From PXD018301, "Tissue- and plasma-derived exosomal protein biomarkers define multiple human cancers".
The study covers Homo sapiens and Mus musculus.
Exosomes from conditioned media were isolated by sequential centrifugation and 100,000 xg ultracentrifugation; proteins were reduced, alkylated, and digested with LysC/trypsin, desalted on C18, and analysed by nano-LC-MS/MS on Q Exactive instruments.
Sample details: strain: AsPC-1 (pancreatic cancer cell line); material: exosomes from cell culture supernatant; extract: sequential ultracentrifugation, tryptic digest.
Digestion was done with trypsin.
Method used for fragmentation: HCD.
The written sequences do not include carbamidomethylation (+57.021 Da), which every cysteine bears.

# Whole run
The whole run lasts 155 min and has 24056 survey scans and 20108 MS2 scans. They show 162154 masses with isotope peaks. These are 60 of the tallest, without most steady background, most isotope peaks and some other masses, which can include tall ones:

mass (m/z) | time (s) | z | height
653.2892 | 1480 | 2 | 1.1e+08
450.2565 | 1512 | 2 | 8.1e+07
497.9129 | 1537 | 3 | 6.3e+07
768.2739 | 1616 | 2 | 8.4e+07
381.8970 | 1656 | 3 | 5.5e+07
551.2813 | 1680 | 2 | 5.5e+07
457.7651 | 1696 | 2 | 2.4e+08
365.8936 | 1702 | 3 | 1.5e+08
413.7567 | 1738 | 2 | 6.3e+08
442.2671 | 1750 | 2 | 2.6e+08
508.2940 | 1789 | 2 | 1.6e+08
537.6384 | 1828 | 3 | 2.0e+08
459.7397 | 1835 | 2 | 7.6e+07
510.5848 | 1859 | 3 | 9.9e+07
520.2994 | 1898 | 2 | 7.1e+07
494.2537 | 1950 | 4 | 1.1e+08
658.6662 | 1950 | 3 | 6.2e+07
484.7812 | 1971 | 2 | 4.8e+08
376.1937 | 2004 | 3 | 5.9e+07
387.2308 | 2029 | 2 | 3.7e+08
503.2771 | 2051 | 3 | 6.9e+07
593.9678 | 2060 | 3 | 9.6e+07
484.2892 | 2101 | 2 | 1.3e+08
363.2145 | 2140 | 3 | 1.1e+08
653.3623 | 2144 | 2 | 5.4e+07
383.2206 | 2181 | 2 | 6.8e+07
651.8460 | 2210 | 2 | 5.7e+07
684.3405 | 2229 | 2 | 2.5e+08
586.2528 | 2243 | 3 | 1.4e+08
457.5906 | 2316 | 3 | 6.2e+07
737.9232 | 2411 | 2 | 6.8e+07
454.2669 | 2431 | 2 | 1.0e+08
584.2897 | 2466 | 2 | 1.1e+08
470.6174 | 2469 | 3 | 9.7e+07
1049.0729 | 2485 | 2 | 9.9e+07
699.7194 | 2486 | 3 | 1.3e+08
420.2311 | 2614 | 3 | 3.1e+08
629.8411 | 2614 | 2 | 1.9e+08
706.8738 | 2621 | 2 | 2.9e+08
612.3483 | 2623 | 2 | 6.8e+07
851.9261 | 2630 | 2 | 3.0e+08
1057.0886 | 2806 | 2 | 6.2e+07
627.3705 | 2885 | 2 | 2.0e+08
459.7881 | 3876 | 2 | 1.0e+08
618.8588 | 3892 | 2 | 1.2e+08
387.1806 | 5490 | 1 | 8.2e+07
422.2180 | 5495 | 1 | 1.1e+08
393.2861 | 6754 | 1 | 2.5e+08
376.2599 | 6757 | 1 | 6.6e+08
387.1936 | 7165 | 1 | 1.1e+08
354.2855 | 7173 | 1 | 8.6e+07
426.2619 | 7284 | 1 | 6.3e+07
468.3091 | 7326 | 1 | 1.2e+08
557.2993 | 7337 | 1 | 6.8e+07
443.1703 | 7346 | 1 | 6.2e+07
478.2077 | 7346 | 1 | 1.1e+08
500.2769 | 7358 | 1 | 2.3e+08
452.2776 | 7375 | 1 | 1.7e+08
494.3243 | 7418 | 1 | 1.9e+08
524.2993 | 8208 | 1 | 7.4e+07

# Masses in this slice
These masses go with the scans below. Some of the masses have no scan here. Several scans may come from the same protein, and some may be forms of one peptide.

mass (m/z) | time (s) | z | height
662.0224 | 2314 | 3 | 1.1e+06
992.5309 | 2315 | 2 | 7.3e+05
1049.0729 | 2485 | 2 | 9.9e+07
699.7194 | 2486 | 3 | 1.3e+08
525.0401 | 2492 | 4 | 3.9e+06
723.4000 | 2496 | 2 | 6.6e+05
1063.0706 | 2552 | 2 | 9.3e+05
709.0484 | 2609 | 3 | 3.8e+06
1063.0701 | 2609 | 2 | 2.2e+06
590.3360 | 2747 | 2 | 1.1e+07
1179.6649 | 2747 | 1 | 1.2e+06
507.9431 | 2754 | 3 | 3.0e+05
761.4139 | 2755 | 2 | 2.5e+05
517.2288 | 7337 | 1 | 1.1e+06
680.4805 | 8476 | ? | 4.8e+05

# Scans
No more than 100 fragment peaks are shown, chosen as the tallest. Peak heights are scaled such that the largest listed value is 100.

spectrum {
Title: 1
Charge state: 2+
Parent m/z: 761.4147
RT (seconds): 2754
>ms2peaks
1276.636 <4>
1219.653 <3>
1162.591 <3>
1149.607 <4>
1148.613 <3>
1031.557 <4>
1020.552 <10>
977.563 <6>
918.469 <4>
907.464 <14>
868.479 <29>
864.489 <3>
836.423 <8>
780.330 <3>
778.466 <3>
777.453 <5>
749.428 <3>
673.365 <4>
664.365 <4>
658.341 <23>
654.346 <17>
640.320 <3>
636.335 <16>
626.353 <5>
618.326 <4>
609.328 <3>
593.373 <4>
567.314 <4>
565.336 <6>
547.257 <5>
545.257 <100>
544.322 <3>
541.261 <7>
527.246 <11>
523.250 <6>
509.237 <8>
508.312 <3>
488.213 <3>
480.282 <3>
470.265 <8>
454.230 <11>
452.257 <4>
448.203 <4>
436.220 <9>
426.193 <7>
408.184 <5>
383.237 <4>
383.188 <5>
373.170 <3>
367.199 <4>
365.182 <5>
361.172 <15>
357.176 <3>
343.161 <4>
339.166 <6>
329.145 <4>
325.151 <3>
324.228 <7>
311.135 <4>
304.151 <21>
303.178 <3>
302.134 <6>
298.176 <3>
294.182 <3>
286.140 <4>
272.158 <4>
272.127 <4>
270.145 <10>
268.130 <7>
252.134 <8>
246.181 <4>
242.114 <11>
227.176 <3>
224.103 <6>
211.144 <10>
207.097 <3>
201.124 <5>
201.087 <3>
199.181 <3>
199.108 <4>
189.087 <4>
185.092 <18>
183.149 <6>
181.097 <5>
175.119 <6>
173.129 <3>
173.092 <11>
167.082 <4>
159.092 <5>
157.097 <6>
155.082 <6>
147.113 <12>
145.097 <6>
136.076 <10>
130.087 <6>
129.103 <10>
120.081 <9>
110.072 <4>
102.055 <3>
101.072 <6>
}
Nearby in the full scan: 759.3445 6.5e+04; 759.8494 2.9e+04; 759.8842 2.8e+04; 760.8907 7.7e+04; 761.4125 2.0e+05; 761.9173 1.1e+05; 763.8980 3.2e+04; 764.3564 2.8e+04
Best match: LSPSPTAPILPSGPST (99%)
From: Gag-Pol polyprotein (Q1KYL9, Mus musculus)
Identified fragments: 207.097 y2 | 304.151 y3 | 361.172 y4 | 448.203 y5 | 545.257 y6 | 658.341 y7 | 868.479 y9 | 201.124 b2 | 298.176 b3 | 654.346 b7 | 864.489 b9 | 977.563 b10 | 102.055 y1-H2O | 189.087 y2-H2O | 286.140 y3-H2O | 343.161 y4-H2O | 527.246 y6-H2O | 367.199 b4-H2O | 636.335 b7-H2O | 173.129 a2 | 626.353 a7 | 224.103 int PSG-H2O | 242.114 int PSG | 252.134 int PTA-H2O | 270.145 int PTA | 272.127 int SPS | 324.228 int PIL | 329.145 int SGPS | 339.166 int PSGP | 357.176 int SPTA | 454.230 int PSPTA | 480.282 int PTAPI | 508.312 int PILPS | 565.336 int PILPSG

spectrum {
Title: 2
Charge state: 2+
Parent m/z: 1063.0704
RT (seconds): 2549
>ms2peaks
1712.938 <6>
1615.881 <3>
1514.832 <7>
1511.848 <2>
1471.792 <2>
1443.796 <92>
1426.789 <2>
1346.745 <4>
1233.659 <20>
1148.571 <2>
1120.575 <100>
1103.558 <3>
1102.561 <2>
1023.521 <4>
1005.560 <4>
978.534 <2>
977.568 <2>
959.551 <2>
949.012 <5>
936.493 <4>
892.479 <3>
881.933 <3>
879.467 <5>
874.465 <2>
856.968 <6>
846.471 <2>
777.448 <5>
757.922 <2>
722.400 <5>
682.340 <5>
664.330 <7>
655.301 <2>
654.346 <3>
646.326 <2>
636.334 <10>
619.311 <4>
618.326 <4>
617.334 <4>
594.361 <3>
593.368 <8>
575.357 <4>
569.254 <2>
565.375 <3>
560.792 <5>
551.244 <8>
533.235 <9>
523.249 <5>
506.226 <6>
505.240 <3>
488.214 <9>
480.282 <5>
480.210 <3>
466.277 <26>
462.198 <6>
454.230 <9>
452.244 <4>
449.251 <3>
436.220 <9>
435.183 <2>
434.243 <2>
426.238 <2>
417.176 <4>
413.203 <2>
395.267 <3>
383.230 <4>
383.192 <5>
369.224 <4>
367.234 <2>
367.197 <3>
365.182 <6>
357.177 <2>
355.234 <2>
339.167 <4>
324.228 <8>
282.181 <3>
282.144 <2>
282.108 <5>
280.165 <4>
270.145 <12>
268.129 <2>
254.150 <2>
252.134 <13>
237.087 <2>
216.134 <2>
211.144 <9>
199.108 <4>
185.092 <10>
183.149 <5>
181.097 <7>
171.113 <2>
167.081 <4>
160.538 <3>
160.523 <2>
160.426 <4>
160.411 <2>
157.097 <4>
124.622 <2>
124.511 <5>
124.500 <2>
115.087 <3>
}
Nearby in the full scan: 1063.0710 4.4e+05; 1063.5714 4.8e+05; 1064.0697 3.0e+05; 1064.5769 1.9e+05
Best match: LS[+27.9949]PSPTAPILPSGPSTQPPPR (40%); [+27.9949]-LSPSPTAPILPSGPSTQPPPR (30%); LSPS[+27.9949]PTAPILPSGPSTQPPPR (15%)
The fragments leave the site open.
From: Gag-Pol polyprotein (Q1KYL9, Mus musculus)
Identified fragments, taking the likeliest candidate: 369.224 y3 | 466.277 y4 | 879.467 y8 | 936.493 y9 | 1023.521 y10 | 1120.575 y11 | 560.792 y11++ | 1233.659 y12 | 617.334 y12++ | 1346.745 y13 | 1443.796 y14 | 722.400 y14++ | 1514.832 y15 | 757.922 y15++ | 1615.881 y16 | 1712.938 y17 | 856.968 y17++ | 949.012 y19++ | 413.203 b4 | 682.340 b7 | 892.479 b9 | 1005.560 b10 | 449.251 y4-NH3 | 1102.561 y11-H2O | 1103.558 y11-NH3 | 664.330 b7-H2O | 874.465 b9-H2O | 654.346 a7 | 977.568 a10 | 157.097 int PS-CO | 167.081 int PS-H2O | 171.113 int PT-CO | 181.097 int PT-H2O | 183.149 int PI-CO | 185.092 int PS | 199.108 int PT | 211.144 int PI | 252.134 int PTA-H2O | 270.145 int PTA | 282.144 int PSP | 282.181 int API | 324.228 int PIL | 339.167 int PSGP | 357.177 int SPTA | 367.197 int PTAP | 383.192 int PSPT | 383.230 int TAPI | 395.267 int APIL | 454.230 int PSPTA | 480.282 int PTAPI | 593.368 int PTAPIL

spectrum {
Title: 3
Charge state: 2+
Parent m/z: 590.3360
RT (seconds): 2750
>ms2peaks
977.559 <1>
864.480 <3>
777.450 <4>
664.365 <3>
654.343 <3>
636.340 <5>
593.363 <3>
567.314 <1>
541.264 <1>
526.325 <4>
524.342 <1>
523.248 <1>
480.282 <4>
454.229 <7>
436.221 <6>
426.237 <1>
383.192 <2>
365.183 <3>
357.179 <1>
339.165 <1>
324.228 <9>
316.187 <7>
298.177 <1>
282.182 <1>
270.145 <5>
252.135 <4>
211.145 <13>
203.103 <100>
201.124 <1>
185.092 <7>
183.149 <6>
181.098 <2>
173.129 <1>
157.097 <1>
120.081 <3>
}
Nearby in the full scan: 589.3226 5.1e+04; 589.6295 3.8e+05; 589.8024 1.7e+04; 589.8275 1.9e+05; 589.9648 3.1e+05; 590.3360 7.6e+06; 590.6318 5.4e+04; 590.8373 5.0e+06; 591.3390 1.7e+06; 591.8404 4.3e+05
Relative to scan 1, this peptide measures about 342.16 Da lighter. The peaks in common include scan 1's b2, b3, b7, b9 and b10. Moved by the same mass: scan 1's y6 to 203.103 (y2 here), y7 to 316.187 (y3 here), y9 to 526.325 (y5 here).
Best match: LSPSPTAPILPS (85%)
From: Gag-Pol polyprotein (Q1KYL9, Mus musculus)
Identified fragments: 203.103 y2 | 316.187 y3 | 526.325 y5 | 201.124 b2 | 298.177 b3 | 654.343 b7 | 864.480 b9 | 977.559 b10 | 185.092 y2-H2O | 777.450 y8-H2O | 636.340 b7-H2O | 173.129 a2 | 183.149 int PI-CO | 211.145 int PI | 252.135 int PTA-H2O | 270.145 int PTA | 282.182 int API | 324.228 int PIL | 357.179 int SPTA | 383.192 int PSPT | 454.229 int PSPTA | 480.282 int PTAPI | 593.363 int PTAPIL

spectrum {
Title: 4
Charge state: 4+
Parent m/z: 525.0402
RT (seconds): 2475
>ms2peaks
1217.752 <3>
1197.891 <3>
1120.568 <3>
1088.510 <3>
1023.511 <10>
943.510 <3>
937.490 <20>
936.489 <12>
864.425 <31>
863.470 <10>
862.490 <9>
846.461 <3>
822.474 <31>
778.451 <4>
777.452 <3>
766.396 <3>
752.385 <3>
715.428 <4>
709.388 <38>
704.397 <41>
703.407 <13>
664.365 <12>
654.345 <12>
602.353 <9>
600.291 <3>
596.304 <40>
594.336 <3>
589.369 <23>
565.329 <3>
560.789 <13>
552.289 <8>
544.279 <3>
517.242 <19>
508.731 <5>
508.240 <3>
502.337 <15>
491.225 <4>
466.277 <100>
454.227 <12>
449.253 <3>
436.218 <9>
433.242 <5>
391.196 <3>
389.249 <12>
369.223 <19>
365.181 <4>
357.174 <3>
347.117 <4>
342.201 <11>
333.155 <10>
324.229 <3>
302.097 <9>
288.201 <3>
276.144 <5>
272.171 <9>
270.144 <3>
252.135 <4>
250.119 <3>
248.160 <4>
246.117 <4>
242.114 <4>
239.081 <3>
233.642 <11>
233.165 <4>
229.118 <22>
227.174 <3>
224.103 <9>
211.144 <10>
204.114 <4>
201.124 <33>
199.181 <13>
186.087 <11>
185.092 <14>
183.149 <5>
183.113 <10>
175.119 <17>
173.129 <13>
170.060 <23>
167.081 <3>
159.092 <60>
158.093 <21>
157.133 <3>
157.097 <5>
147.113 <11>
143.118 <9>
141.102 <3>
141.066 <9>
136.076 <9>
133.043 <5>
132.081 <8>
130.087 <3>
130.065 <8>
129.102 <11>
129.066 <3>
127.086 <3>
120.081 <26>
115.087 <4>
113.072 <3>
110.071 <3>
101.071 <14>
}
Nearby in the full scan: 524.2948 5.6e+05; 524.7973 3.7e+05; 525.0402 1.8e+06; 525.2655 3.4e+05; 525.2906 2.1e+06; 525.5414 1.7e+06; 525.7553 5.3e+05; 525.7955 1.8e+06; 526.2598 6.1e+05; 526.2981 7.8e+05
Against scan 1, the neutral mass is about 575.32 Da heavier. Recurring here: that scan's b2 and b7. Moved by the same mass: that scan's y4 to 936.489 (y9 here), y5 to 1023.511 (y10 here), y6 to 1120.568 (y11 here).
Best match: LSPSPTAPILPSGPSTQPPPR (99%)
From: Gag-Pol polyprotein (Q1KYL9, Mus musculus)
Identified fragments: 175.119 y1 | 272.171 y2 | 369.223 y3 | 466.277 y4 | 233.642 y4++ | 594.336 y5 | 936.489 y9 | 1023.511 y10 | 1120.568 y11 | 560.789 y11++ | 201.124 b2 | 654.345 b7 | 158.093 y1-NH3 | 449.253 y4-NH3 | 183.113 b2-H2O | 846.461 b9-H2O | 173.129 a2 | 224.103 int PSG-H2O | 242.114 int PSG | 252.135 int PTA-H2O | 270.144 int PTA | 324.229 int PIL | 357.174 int SPTA | 454.227 int PSPTA | 101.071 imm Q

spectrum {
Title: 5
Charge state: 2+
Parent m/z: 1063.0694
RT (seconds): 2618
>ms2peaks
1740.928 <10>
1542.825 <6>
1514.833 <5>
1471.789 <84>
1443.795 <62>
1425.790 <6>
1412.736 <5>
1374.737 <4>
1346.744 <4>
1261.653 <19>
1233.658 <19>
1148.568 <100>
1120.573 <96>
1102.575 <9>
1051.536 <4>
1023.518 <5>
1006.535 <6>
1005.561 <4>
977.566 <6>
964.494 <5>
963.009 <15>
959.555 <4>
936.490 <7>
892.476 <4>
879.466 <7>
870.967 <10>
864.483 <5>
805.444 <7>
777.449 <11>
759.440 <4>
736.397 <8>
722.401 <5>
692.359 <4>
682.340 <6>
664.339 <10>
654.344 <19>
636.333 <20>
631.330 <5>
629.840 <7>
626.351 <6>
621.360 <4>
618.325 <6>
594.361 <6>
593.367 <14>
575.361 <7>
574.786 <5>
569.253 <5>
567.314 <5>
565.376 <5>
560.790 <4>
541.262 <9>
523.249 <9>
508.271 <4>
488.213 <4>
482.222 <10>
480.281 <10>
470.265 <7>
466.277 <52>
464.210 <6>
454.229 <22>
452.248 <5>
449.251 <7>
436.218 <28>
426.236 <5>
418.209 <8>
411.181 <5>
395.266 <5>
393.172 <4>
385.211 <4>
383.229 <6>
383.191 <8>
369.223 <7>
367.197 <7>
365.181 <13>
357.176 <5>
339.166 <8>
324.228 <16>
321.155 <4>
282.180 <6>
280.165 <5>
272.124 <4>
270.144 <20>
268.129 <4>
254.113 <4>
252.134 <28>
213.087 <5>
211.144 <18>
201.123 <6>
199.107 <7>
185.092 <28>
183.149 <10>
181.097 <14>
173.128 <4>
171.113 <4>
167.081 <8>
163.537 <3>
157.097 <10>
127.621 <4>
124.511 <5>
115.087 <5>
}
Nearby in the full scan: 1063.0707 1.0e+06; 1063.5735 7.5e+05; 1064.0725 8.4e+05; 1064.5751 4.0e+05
Best match: LSPSPTAPILPS[+27.9949]GPSTQPPPR (50%); LSPSPT[+27.9949]APILPSGPSTQPPPR (10%)
The fragments leave the site open.
From: Gag-Pol polyprotein (Q1KYL9, Mus musculus), if the peptide is right
Identified fragments, taking the likeliest candidate: 369.223 y3 | 466.277 y4 | 879.466 y8 | 936.490 y9 | 1148.568 y11 | 574.786 y11++ | 1261.653 y12 | 631.330 y12++ | 1374.737 y13 | 1471.789 y14 | 736.397 y14++ | 1542.825 y15 | 1740.928 y17 | 870.967 y17++ | 963.009 y19++ | 1006.535 y20++ | 201.123 b2 | 385.211 b4 | 654.344 b7 | 864.483 b9 | 977.566 b10 | 449.251 y4-NH3 | 280.165 b3-H2O | 367.197 b4-H2O | 636.333 b7-H2O | 959.555 b10-H2O | 1412.736 b15-H2O | 173.128 a2 | 626.351 a7 | 252.134 int PTA-H2O | 254.113 int SPS-H2O | 270.144 int PTA | 272.124 int SPS | 282.180 int API | 324.228 int PIL | 357.176 int SPTA | 383.191 int PSPT | 383.229 int TAPI | 395.266 int APIL | 454.229 int PSPTA | 480.281 int PTAPI | 593.367 int PTAPIL

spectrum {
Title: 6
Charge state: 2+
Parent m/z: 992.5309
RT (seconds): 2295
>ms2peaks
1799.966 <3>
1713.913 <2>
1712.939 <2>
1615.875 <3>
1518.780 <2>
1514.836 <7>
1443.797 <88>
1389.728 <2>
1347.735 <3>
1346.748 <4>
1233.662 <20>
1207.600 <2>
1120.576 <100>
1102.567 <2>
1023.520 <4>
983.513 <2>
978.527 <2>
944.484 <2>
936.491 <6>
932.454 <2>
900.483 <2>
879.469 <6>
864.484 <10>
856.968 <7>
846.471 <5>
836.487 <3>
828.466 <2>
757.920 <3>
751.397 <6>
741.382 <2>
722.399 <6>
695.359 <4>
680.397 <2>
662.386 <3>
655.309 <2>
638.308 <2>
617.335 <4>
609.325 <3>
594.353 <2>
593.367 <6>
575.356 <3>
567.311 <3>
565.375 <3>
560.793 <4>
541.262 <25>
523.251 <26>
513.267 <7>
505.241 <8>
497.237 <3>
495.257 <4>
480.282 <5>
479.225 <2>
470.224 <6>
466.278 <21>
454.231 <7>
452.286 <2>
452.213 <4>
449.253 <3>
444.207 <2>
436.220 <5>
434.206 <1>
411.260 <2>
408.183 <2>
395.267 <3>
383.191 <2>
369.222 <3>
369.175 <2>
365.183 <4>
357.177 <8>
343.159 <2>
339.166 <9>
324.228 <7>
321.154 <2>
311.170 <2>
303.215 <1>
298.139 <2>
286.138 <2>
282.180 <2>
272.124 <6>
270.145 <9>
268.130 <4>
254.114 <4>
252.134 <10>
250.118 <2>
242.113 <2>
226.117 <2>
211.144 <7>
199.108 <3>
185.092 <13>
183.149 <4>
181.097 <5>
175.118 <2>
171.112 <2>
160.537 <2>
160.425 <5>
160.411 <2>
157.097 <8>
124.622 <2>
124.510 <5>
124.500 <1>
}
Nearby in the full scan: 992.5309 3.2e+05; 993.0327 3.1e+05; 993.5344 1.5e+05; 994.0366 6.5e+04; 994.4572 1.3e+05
Compared with scan 4, this peptide measures about 113.08 Da lighter. The peaks in common include that scan's y1, y3, y4, y9, y10, y11 and y11++. Moved by the same mass: scan 4's b7 to 541.262 (b6 here).
Best match: SPSPTAPILPSGPSTQPPPR (99%)
From: Gag-Pol polyprotein (Q1KYL9, Mus musculus)
Identified fragments: 175.118 y1 | 369.222 y3 | 466.278 y4 | 879.469 y8 | 936.491 y9 | 1023.520 y10 | 1120.576 y11 | 560.793 y11++ | 1233.662 y12 | 617.335 y12++ | 1346.748 y13 | 1443.797 y14 | 722.399 y14++ | 1514.836 y15 | 757.920 y15++ | 1615.875 y16 | 1712.939 y17 | 856.968 y17++ | 1799.966 y18 | 900.483 y18++ | 185.092 b2 | 272.124 b3 | 369.175 b4 | 470.224 b5 | 541.262 b6 | 638.308 b7 | 751.397 b8 | 864.484 b9 | 1518.780 b16 | 449.253 y4-NH3 | 1102.567 y11-H2O | 254.114 b3-H2O | 452.213 b5-H2O | 523.251 b6-H2O | 846.471 b9-H2O | 157.097 a2 | 513.267 a6 | 836.487 a9 | 983.513 parent-H2O++ | 171.112 int PT-CO | 181.097 int PT-H2O | 183.149 int PI-CO | 199.108 int PT | 211.144 int PI | 226.117 int QP | 242.113 int PSG | 252.134 int PTA-H2O | 268.130 int SPT-H2O | 270.145 int PTA | 282.180 int API | 286.138 int SPT | 324.228 int PIL | 339.166 int PSGP | 343.159 int GPST | 357.177 int SPTA | 383.191 int PSPT | 395.267 int APIL | 411.260 int ILPS | 454.231 int PSPTA | 480.282 int PTAPI | 593.367 int PTAPIL

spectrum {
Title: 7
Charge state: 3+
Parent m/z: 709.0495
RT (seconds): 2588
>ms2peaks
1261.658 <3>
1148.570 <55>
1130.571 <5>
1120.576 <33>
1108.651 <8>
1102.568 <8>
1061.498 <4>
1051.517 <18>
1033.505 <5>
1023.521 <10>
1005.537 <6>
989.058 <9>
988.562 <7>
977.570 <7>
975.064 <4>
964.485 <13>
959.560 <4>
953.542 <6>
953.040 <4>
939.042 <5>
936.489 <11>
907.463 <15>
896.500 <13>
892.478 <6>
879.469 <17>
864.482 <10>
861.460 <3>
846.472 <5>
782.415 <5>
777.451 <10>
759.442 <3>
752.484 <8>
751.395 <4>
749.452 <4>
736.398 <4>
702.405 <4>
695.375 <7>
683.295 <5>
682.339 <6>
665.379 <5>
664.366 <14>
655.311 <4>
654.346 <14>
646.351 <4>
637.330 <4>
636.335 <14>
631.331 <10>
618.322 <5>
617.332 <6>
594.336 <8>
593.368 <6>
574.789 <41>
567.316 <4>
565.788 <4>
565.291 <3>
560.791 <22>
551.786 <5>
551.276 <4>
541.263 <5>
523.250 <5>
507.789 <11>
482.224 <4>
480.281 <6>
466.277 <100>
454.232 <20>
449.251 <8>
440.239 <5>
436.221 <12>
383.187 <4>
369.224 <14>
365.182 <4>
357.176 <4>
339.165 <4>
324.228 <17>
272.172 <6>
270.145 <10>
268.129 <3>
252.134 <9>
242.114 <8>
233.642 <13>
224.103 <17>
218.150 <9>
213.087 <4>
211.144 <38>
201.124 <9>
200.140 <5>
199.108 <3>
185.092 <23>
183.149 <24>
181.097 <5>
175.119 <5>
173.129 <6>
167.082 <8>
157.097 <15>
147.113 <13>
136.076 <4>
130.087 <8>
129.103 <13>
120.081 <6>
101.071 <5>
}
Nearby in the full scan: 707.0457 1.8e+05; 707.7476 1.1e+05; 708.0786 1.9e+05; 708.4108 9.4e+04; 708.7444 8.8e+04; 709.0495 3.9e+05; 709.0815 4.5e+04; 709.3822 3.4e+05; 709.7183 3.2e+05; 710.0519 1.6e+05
Relative to scan 4, this peptide measures about 27.99 Da heavier. Shared peaks include scan 4's b7, y1, y2, y3, y4, y4++, y5 and y9. Moved by the same mass, divided by the ion's charge: scan 4's y10 to 1051.517, y11 to 1148.570, y11++ to 574.789.
Best match: LSPSPTAPILPS[+27.9949]GPSTQPPPR (85%)
From: Gag-Pol polyprotein (Q1KYL9, Mus musculus)
Identified fragments: 175.119 y1 | 272.172 y2 | 369.224 y3 | 466.277 y4 | 233.642 y4++ | 594.336 y5 | 782.415 y7 | 879.469 y8 | 440.239 y8++ | 936.489 y9 | 1051.517 y10 | 1148.570 y11 | 574.789 y11++ | 1261.658 y12 | 631.331 y12++ | 736.398 y14++ | 201.124 b2 | 654.346 b7 | 751.395 b8 | 864.482 b9 | 977.570 b10 | 449.251 y4-NH3 | 861.460 y8-H2O | 1033.505 y10-H2O | 565.788 y11-H2O++ | 636.335 b7-H2O | 846.472 b9-H2O | 959.560 b10-H2O | 173.129 a2 | 157.097 int SP-CO | 167.082 int SP-H2O | 181.097 int PT-H2O | 183.149 int PI-CO | 185.092 int SP | 199.108 int PT | 211.144 int PI | 213.087 int PS[+27.9949] | 224.103 int GPS-H2O | 242.114 int GPS | 252.134 int PTA-H2O | 270.145 int PTA | 324.228 int PIL | 357.176 int SPTA | 454.232 int PSPTA | 480.281 int PTAPI | 593.368 int PTAPIL | 101.071 imm Q

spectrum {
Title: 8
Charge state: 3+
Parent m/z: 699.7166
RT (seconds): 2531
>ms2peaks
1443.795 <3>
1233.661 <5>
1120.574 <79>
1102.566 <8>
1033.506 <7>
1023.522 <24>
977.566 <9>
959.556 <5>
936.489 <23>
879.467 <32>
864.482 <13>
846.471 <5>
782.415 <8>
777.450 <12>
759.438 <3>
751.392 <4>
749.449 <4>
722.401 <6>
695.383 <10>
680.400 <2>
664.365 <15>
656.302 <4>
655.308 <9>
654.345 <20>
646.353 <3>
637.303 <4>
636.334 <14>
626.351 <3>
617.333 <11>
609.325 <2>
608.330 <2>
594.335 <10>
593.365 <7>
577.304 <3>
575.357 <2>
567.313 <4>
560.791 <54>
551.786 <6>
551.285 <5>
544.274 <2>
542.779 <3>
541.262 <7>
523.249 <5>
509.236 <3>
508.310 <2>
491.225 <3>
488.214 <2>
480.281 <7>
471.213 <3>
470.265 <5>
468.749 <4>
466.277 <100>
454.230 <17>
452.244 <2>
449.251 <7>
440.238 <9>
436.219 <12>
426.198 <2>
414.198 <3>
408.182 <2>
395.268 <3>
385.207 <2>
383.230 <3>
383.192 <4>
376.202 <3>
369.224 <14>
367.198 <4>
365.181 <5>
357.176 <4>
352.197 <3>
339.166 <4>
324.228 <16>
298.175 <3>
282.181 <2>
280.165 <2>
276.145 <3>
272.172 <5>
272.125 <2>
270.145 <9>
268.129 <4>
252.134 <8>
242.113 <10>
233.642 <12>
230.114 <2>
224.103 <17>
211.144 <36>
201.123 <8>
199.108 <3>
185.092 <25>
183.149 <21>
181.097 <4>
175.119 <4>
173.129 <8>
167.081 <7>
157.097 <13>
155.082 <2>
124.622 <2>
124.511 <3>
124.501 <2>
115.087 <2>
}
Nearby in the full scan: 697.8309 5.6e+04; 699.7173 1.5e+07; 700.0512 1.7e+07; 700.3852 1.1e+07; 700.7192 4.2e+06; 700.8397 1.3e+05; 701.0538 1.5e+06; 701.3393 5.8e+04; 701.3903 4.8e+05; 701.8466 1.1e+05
The same neutral mass as scan 4, at another charge. Shared peaks include that scan's y3, y4, y4++, y5, y9, y10, y11 and y11++.
Best match: LSPSPTAPILPSGPSTQPPPR (99%)
From: Gag-Pol polyprotein (Q1KYL9, Mus musculus)
Identified fragments: 175.119 y1 | 272.172 y2 | 369.224 y3 | 466.277 y4 | 233.642 y4++ | 594.335 y5 | 695.383 y6 | 782.415 y7 | 879.467 y8 | 440.238 y8++ | 936.489 y9 | 468.749 y9++ | 1023.522 y10 | 1120.574 y11 | 560.791 y11++ | 1233.661 y12 | 617.333 y12++ | 1443.795 y14 | 722.401 y14++ | 201.123 b2 | 298.175 b3 | 385.207 b4 | 654.345 b7 | 751.392 b8 | 864.482 b9 | 977.566 b10 | 352.197 y3-NH3 | 449.251 y4-NH3 | 577.304 y5-NH3 | 1102.566 y11-H2O | 551.786 y11-H2O++ | 608.330 y12-H2O++ | 280.165 b3-H2O | 367.198 b4-H2O | 636.334 b7-H2O | 846.471 b9-H2O | 959.556 b10-H2O | 173.129 a2 | 626.351 a7 | 155.082 int GP | 157.097 int SP-CO | 167.081 int SP-H2O | 181.097 int PT-H2O | 183.149 int PI-CO | 185.092 int SP | 199.108 int PT | 211.144 int PI | 224.103 int PSG-H2O | 230.114 int TQ | 242.113 int PSG | 252.134 int PTA-H2O | 270.145 int PTA | 272.125 int SPS | 282.181 int API | 324.228 int PIL | 339.166 int PSGP | 357.176 int SPTA | 383.192 int PSPT | 383.230 int TAPI | 395.268 int APIL | 414.198 int PSTQ | 426.198 int PSGPS | 454.230 int PSPTA | 480.281 int PTAPI | 508.310 int PILPS | 551.285 int PSPTAP | 593.365 int PTAPIL

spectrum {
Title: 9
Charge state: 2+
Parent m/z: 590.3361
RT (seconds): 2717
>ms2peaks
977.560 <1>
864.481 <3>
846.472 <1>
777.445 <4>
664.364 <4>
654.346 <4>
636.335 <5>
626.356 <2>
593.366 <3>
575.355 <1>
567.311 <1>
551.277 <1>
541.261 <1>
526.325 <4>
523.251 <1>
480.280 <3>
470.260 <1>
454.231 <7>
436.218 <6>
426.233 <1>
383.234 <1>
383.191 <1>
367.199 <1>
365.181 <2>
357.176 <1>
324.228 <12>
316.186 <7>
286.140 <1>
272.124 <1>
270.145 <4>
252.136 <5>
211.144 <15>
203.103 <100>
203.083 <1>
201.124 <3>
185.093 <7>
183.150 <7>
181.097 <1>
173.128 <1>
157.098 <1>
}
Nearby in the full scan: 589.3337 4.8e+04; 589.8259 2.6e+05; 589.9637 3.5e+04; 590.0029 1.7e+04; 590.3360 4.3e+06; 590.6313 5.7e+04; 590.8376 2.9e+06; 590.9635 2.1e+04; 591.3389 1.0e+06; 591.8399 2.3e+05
Same precursor as scan 3. Recurring here: scan 3's b2, b7, b9, b10, y2, y3 and y5.
Best match: LSPSPTAPILPS (80%)
From: Gag-Pol polyprotein (Q1KYL9, Mus musculus), if the peptide is right
Identified fragments: 203.103 y2 | 316.186 y3 | 526.325 y5 | 201.124 b2 | 654.346 b7 | 864.481 b9 | 977.560 b10 | 185.093 y2-H2O | 777.445 y8-H2O | 367.199 b4-H2O | 636.335 b7-H2O | 846.472 b9-H2O | 173.128 a2 | 183.150 int PI-CO | 211.144 int PI | 252.136 int PTA-H2O | 270.145 int PTA | 272.124 int SPS | 286.140 int SPT | 324.228 int PIL | 357.176 int SPTA | 383.191 int PSPT | 454.231 int PSPTA | 480.280 int PTAPI | 593.366 int PTAPIL

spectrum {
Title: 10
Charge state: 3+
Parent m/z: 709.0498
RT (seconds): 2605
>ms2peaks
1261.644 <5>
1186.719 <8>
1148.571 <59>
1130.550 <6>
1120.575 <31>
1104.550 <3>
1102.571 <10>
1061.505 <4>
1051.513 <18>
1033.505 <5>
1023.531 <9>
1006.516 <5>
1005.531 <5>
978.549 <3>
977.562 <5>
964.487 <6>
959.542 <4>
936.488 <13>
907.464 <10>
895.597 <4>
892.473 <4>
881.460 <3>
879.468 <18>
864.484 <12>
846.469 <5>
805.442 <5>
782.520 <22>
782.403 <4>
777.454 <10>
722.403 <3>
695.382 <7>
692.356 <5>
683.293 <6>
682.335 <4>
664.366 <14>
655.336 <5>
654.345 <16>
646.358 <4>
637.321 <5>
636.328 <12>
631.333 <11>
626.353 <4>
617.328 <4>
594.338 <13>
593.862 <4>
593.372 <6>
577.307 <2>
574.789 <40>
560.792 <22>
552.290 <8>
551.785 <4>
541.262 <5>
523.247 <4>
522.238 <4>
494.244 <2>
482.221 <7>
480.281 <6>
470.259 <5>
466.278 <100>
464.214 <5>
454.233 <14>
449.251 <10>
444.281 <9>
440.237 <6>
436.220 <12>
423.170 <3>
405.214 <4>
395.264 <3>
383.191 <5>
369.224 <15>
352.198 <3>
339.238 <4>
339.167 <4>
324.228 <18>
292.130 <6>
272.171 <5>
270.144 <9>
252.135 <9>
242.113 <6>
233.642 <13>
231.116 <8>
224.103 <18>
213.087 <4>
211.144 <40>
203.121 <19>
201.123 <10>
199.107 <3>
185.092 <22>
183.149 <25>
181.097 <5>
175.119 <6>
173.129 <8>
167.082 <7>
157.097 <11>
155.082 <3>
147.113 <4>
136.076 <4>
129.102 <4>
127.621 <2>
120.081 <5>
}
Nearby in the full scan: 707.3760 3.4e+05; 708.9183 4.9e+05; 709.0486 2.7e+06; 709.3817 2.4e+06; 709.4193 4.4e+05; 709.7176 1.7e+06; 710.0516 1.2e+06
The same precursor as scan 7 and at about the same time. Shared peaks include that scan's y8, y8++, y9, y10, y11, y11++, y12 and y12++.
Best match: LSPSPTAPILPS[+27.9949]GPSTQPPPR (85%)
From: Gag-Pol polyprotein (Q1KYL9, Mus musculus)
Identified fragments: 175.119 y1 | 272.171 y2 | 369.224 y3 | 466.278 y4 | 233.642 y4++ | 594.338 y5 | 695.382 y6 | 879.468 y8 | 440.237 y8++ | 936.488 y9 | 1051.513 y10 | 1148.571 y11 | 574.789 y11++ | 1261.644 y12 | 631.333 y12++ | 1006.516 y20++ | 201.123 b2 | 654.345 b7 | 864.484 b9 | 977.562 b10 | 352.198 y3-NH3 | 449.251 y4-NH3 | 577.307 y5-NH3 | 1033.505 y10-H2O | 1130.550 y11-H2O | 846.469 b9-H2O | 173.129 a2 | 626.353 a7 | 155.082 int GP | 157.097 int SP-CO | 167.082 int SP-H2O | 181.097 int PT-H2O | 183.149 int PI-CO | 185.092 int SP | 199.107 int PT | 211.144 int PI | 213.087 int PS[+27.9949] | 224.103 int GPS-H2O | 242.113 int GPS | 252.135 int PTA-H2O | 270.144 int PTA | 324.228 int PIL | 383.191 int PSPT | 395.264 int APIL | 454.233 int PSPTA | 480.281 int PTAPI

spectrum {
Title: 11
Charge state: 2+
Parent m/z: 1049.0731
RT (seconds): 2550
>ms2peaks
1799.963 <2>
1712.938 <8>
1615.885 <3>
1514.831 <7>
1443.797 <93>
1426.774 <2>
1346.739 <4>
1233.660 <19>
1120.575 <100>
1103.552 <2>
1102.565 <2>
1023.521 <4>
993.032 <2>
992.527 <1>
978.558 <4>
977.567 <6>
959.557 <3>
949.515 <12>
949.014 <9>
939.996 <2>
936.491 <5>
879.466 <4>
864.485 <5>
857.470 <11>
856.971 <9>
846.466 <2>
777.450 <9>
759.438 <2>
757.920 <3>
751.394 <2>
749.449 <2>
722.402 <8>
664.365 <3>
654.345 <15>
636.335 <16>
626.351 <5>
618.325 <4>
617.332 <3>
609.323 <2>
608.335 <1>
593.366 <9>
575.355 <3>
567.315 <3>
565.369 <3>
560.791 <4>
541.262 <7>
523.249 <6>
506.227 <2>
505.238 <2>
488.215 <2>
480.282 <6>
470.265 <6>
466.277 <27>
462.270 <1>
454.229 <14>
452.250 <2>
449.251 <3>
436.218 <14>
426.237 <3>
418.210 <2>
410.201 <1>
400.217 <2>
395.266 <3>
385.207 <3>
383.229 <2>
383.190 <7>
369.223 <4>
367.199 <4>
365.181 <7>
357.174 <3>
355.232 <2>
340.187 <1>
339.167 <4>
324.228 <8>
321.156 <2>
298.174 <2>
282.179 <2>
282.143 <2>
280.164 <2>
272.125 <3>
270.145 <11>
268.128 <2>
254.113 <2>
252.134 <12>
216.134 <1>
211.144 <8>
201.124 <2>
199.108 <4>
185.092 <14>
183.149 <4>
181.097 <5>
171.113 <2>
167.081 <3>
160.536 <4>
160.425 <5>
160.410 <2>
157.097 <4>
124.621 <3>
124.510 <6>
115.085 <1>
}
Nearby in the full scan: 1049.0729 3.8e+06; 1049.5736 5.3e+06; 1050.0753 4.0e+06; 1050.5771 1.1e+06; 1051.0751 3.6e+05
Same neutral mass as scan 4, in a different charge state. Shared peaks include scan 4's b2, b7, y3, y4, y9, y10, y11 and y11++.
Best match: LSPSPTAPILPSGPSTQPPPR (99%)
From: Gag-Pol polyprotein (Q1KYL9, Mus musculus)
Identified fragments: 369.223 y3 | 466.277 y4 | 879.466 y8 | 936.491 y9 | 1023.521 y10 | 1120.575 y11 | 560.791 y11++ | 1233.660 y12 | 617.332 y12++ | 1346.739 y13 | 1443.797 y14 | 722.402 y14++ | 1514.831 y15 | 757.920 y15++ | 1615.885 y16 | 1712.938 y17 | 856.971 y17++ | 1799.963 y18 | 949.014 y19++ | 992.527 y20++ | 201.124 b2 | 298.174 b3 | 385.207 b4 | 654.345 b7 | 751.394 b8 | 864.485 b9 | 977.567 b10 | 449.251 y4-NH3 | 1102.565 y11-H2O | 1103.552 y11-NH3 | 1426.774 y14-NH3 | 280.164 b3-H2O | 367.199 b4-H2O | 636.335 b7-H2O | 846.466 b9-H2O | 959.557 b10-H2O | 626.351 a7 | 157.097 int SP-CO | 167.081 int SP-H2O | 171.113 int PT-CO | 181.097 int PT-H2O | 183.149 int PI-CO | 185.092 int SP | 199.108 int PT | 211.144 int PI | 252.134 int PTA-H2O | 254.113 int SPS-H2O | 270.145 int PTA | 272.125 int SPS | 282.143 int PSP | 282.179 int API | 324.228 int PIL | 339.167 int PSGP | 357.174 int SPTA | 383.190 int PSPT | 383.229 int TAPI | 395.266 int APIL | 454.229 int PSPTA | 480.282 int PTAPI | 593.366 int PTAPIL | 857.470 y17++ 13C | 949.515 y19++ 13C | 993.032 y20++ 13C

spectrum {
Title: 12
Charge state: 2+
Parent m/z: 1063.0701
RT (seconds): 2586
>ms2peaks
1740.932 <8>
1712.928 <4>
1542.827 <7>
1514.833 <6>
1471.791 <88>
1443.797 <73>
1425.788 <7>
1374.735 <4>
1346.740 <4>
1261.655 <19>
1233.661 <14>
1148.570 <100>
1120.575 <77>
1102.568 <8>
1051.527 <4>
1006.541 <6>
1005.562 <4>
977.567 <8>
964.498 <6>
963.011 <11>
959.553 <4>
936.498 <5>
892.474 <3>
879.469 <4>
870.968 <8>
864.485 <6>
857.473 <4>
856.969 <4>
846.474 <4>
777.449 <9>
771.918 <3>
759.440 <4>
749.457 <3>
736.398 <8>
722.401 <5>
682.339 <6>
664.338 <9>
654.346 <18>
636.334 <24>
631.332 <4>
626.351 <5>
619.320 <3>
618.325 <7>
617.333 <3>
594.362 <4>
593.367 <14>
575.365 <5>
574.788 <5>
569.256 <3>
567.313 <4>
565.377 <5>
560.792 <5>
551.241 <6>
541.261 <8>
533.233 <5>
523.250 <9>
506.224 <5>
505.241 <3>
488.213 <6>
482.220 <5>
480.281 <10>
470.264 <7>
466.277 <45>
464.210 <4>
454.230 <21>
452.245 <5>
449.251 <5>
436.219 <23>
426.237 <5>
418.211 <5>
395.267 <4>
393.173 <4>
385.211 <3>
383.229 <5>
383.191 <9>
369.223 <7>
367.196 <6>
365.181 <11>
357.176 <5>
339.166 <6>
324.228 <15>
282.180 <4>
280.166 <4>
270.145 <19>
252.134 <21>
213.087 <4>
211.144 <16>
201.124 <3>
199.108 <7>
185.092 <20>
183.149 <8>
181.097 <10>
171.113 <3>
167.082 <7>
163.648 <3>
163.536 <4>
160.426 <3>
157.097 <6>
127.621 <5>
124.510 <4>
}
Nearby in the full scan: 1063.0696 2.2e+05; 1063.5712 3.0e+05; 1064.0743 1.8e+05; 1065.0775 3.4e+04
Best match: unknown

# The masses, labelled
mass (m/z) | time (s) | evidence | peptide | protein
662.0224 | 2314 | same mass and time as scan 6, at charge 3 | SPSPTAPILPSGPSTQPPPR | Gag-Pol polyprotein (Q1KYL9)
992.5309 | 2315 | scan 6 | SPSPTAPILPSGPSTQPPPR | Gag-Pol polyprotein (Q1KYL9)
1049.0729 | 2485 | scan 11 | LSPSPTAPILPSGPSTQPPPR | Gag-Pol polyprotein (Q1KYL9)
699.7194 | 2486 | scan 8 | LSPSPTAPILPSGPSTQPPPR | Gag-Pol polyprotein (Q1KYL9)
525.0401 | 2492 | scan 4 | LSPSPTAPILPSGPSTQPPPR | Gag-Pol polyprotein (Q1KYL9)
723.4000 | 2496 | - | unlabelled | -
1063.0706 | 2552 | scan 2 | LS[+27.9949]PSPTAPILPSGPSTQPPPR (site uncertain) | Gag-Pol polyprotein (Q1KYL9)
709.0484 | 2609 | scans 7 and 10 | LSPSPTAPILPS[+27.9949]GPSTQPPPR | Gag-Pol polyprotein (Q1KYL9)
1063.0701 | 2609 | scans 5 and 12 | LSPSPTAPILPS[+27.9949]GPSTQPPPR (only a guess) | Gag-Pol polyprotein (Q1KYL9), if the peptide is right
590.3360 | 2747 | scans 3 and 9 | LSPSPTAPILPS | Gag-Pol polyprotein (Q1KYL9)
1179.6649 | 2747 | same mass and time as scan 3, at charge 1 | LSPSPTAPILPS | Gag-Pol polyprotein (Q1KYL9)
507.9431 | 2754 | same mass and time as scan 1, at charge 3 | LSPSPTAPILPSGPST | Gag-Pol polyprotein (Q1KYL9)
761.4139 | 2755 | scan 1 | LSPSPTAPILPSGPST | Gag-Pol polyprotein (Q1KYL9)
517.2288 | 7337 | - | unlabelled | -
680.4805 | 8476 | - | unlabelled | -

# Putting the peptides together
- Scans 1, 2, 3, 4, 6, 7, 8, 10 and 11: 4 peptides of Gag-Pol polyprotein (Q1KYL9, Mus musculus). These scans cover residues 105-125 of its 1734 residues. Scans 5 and 9 may belong here too.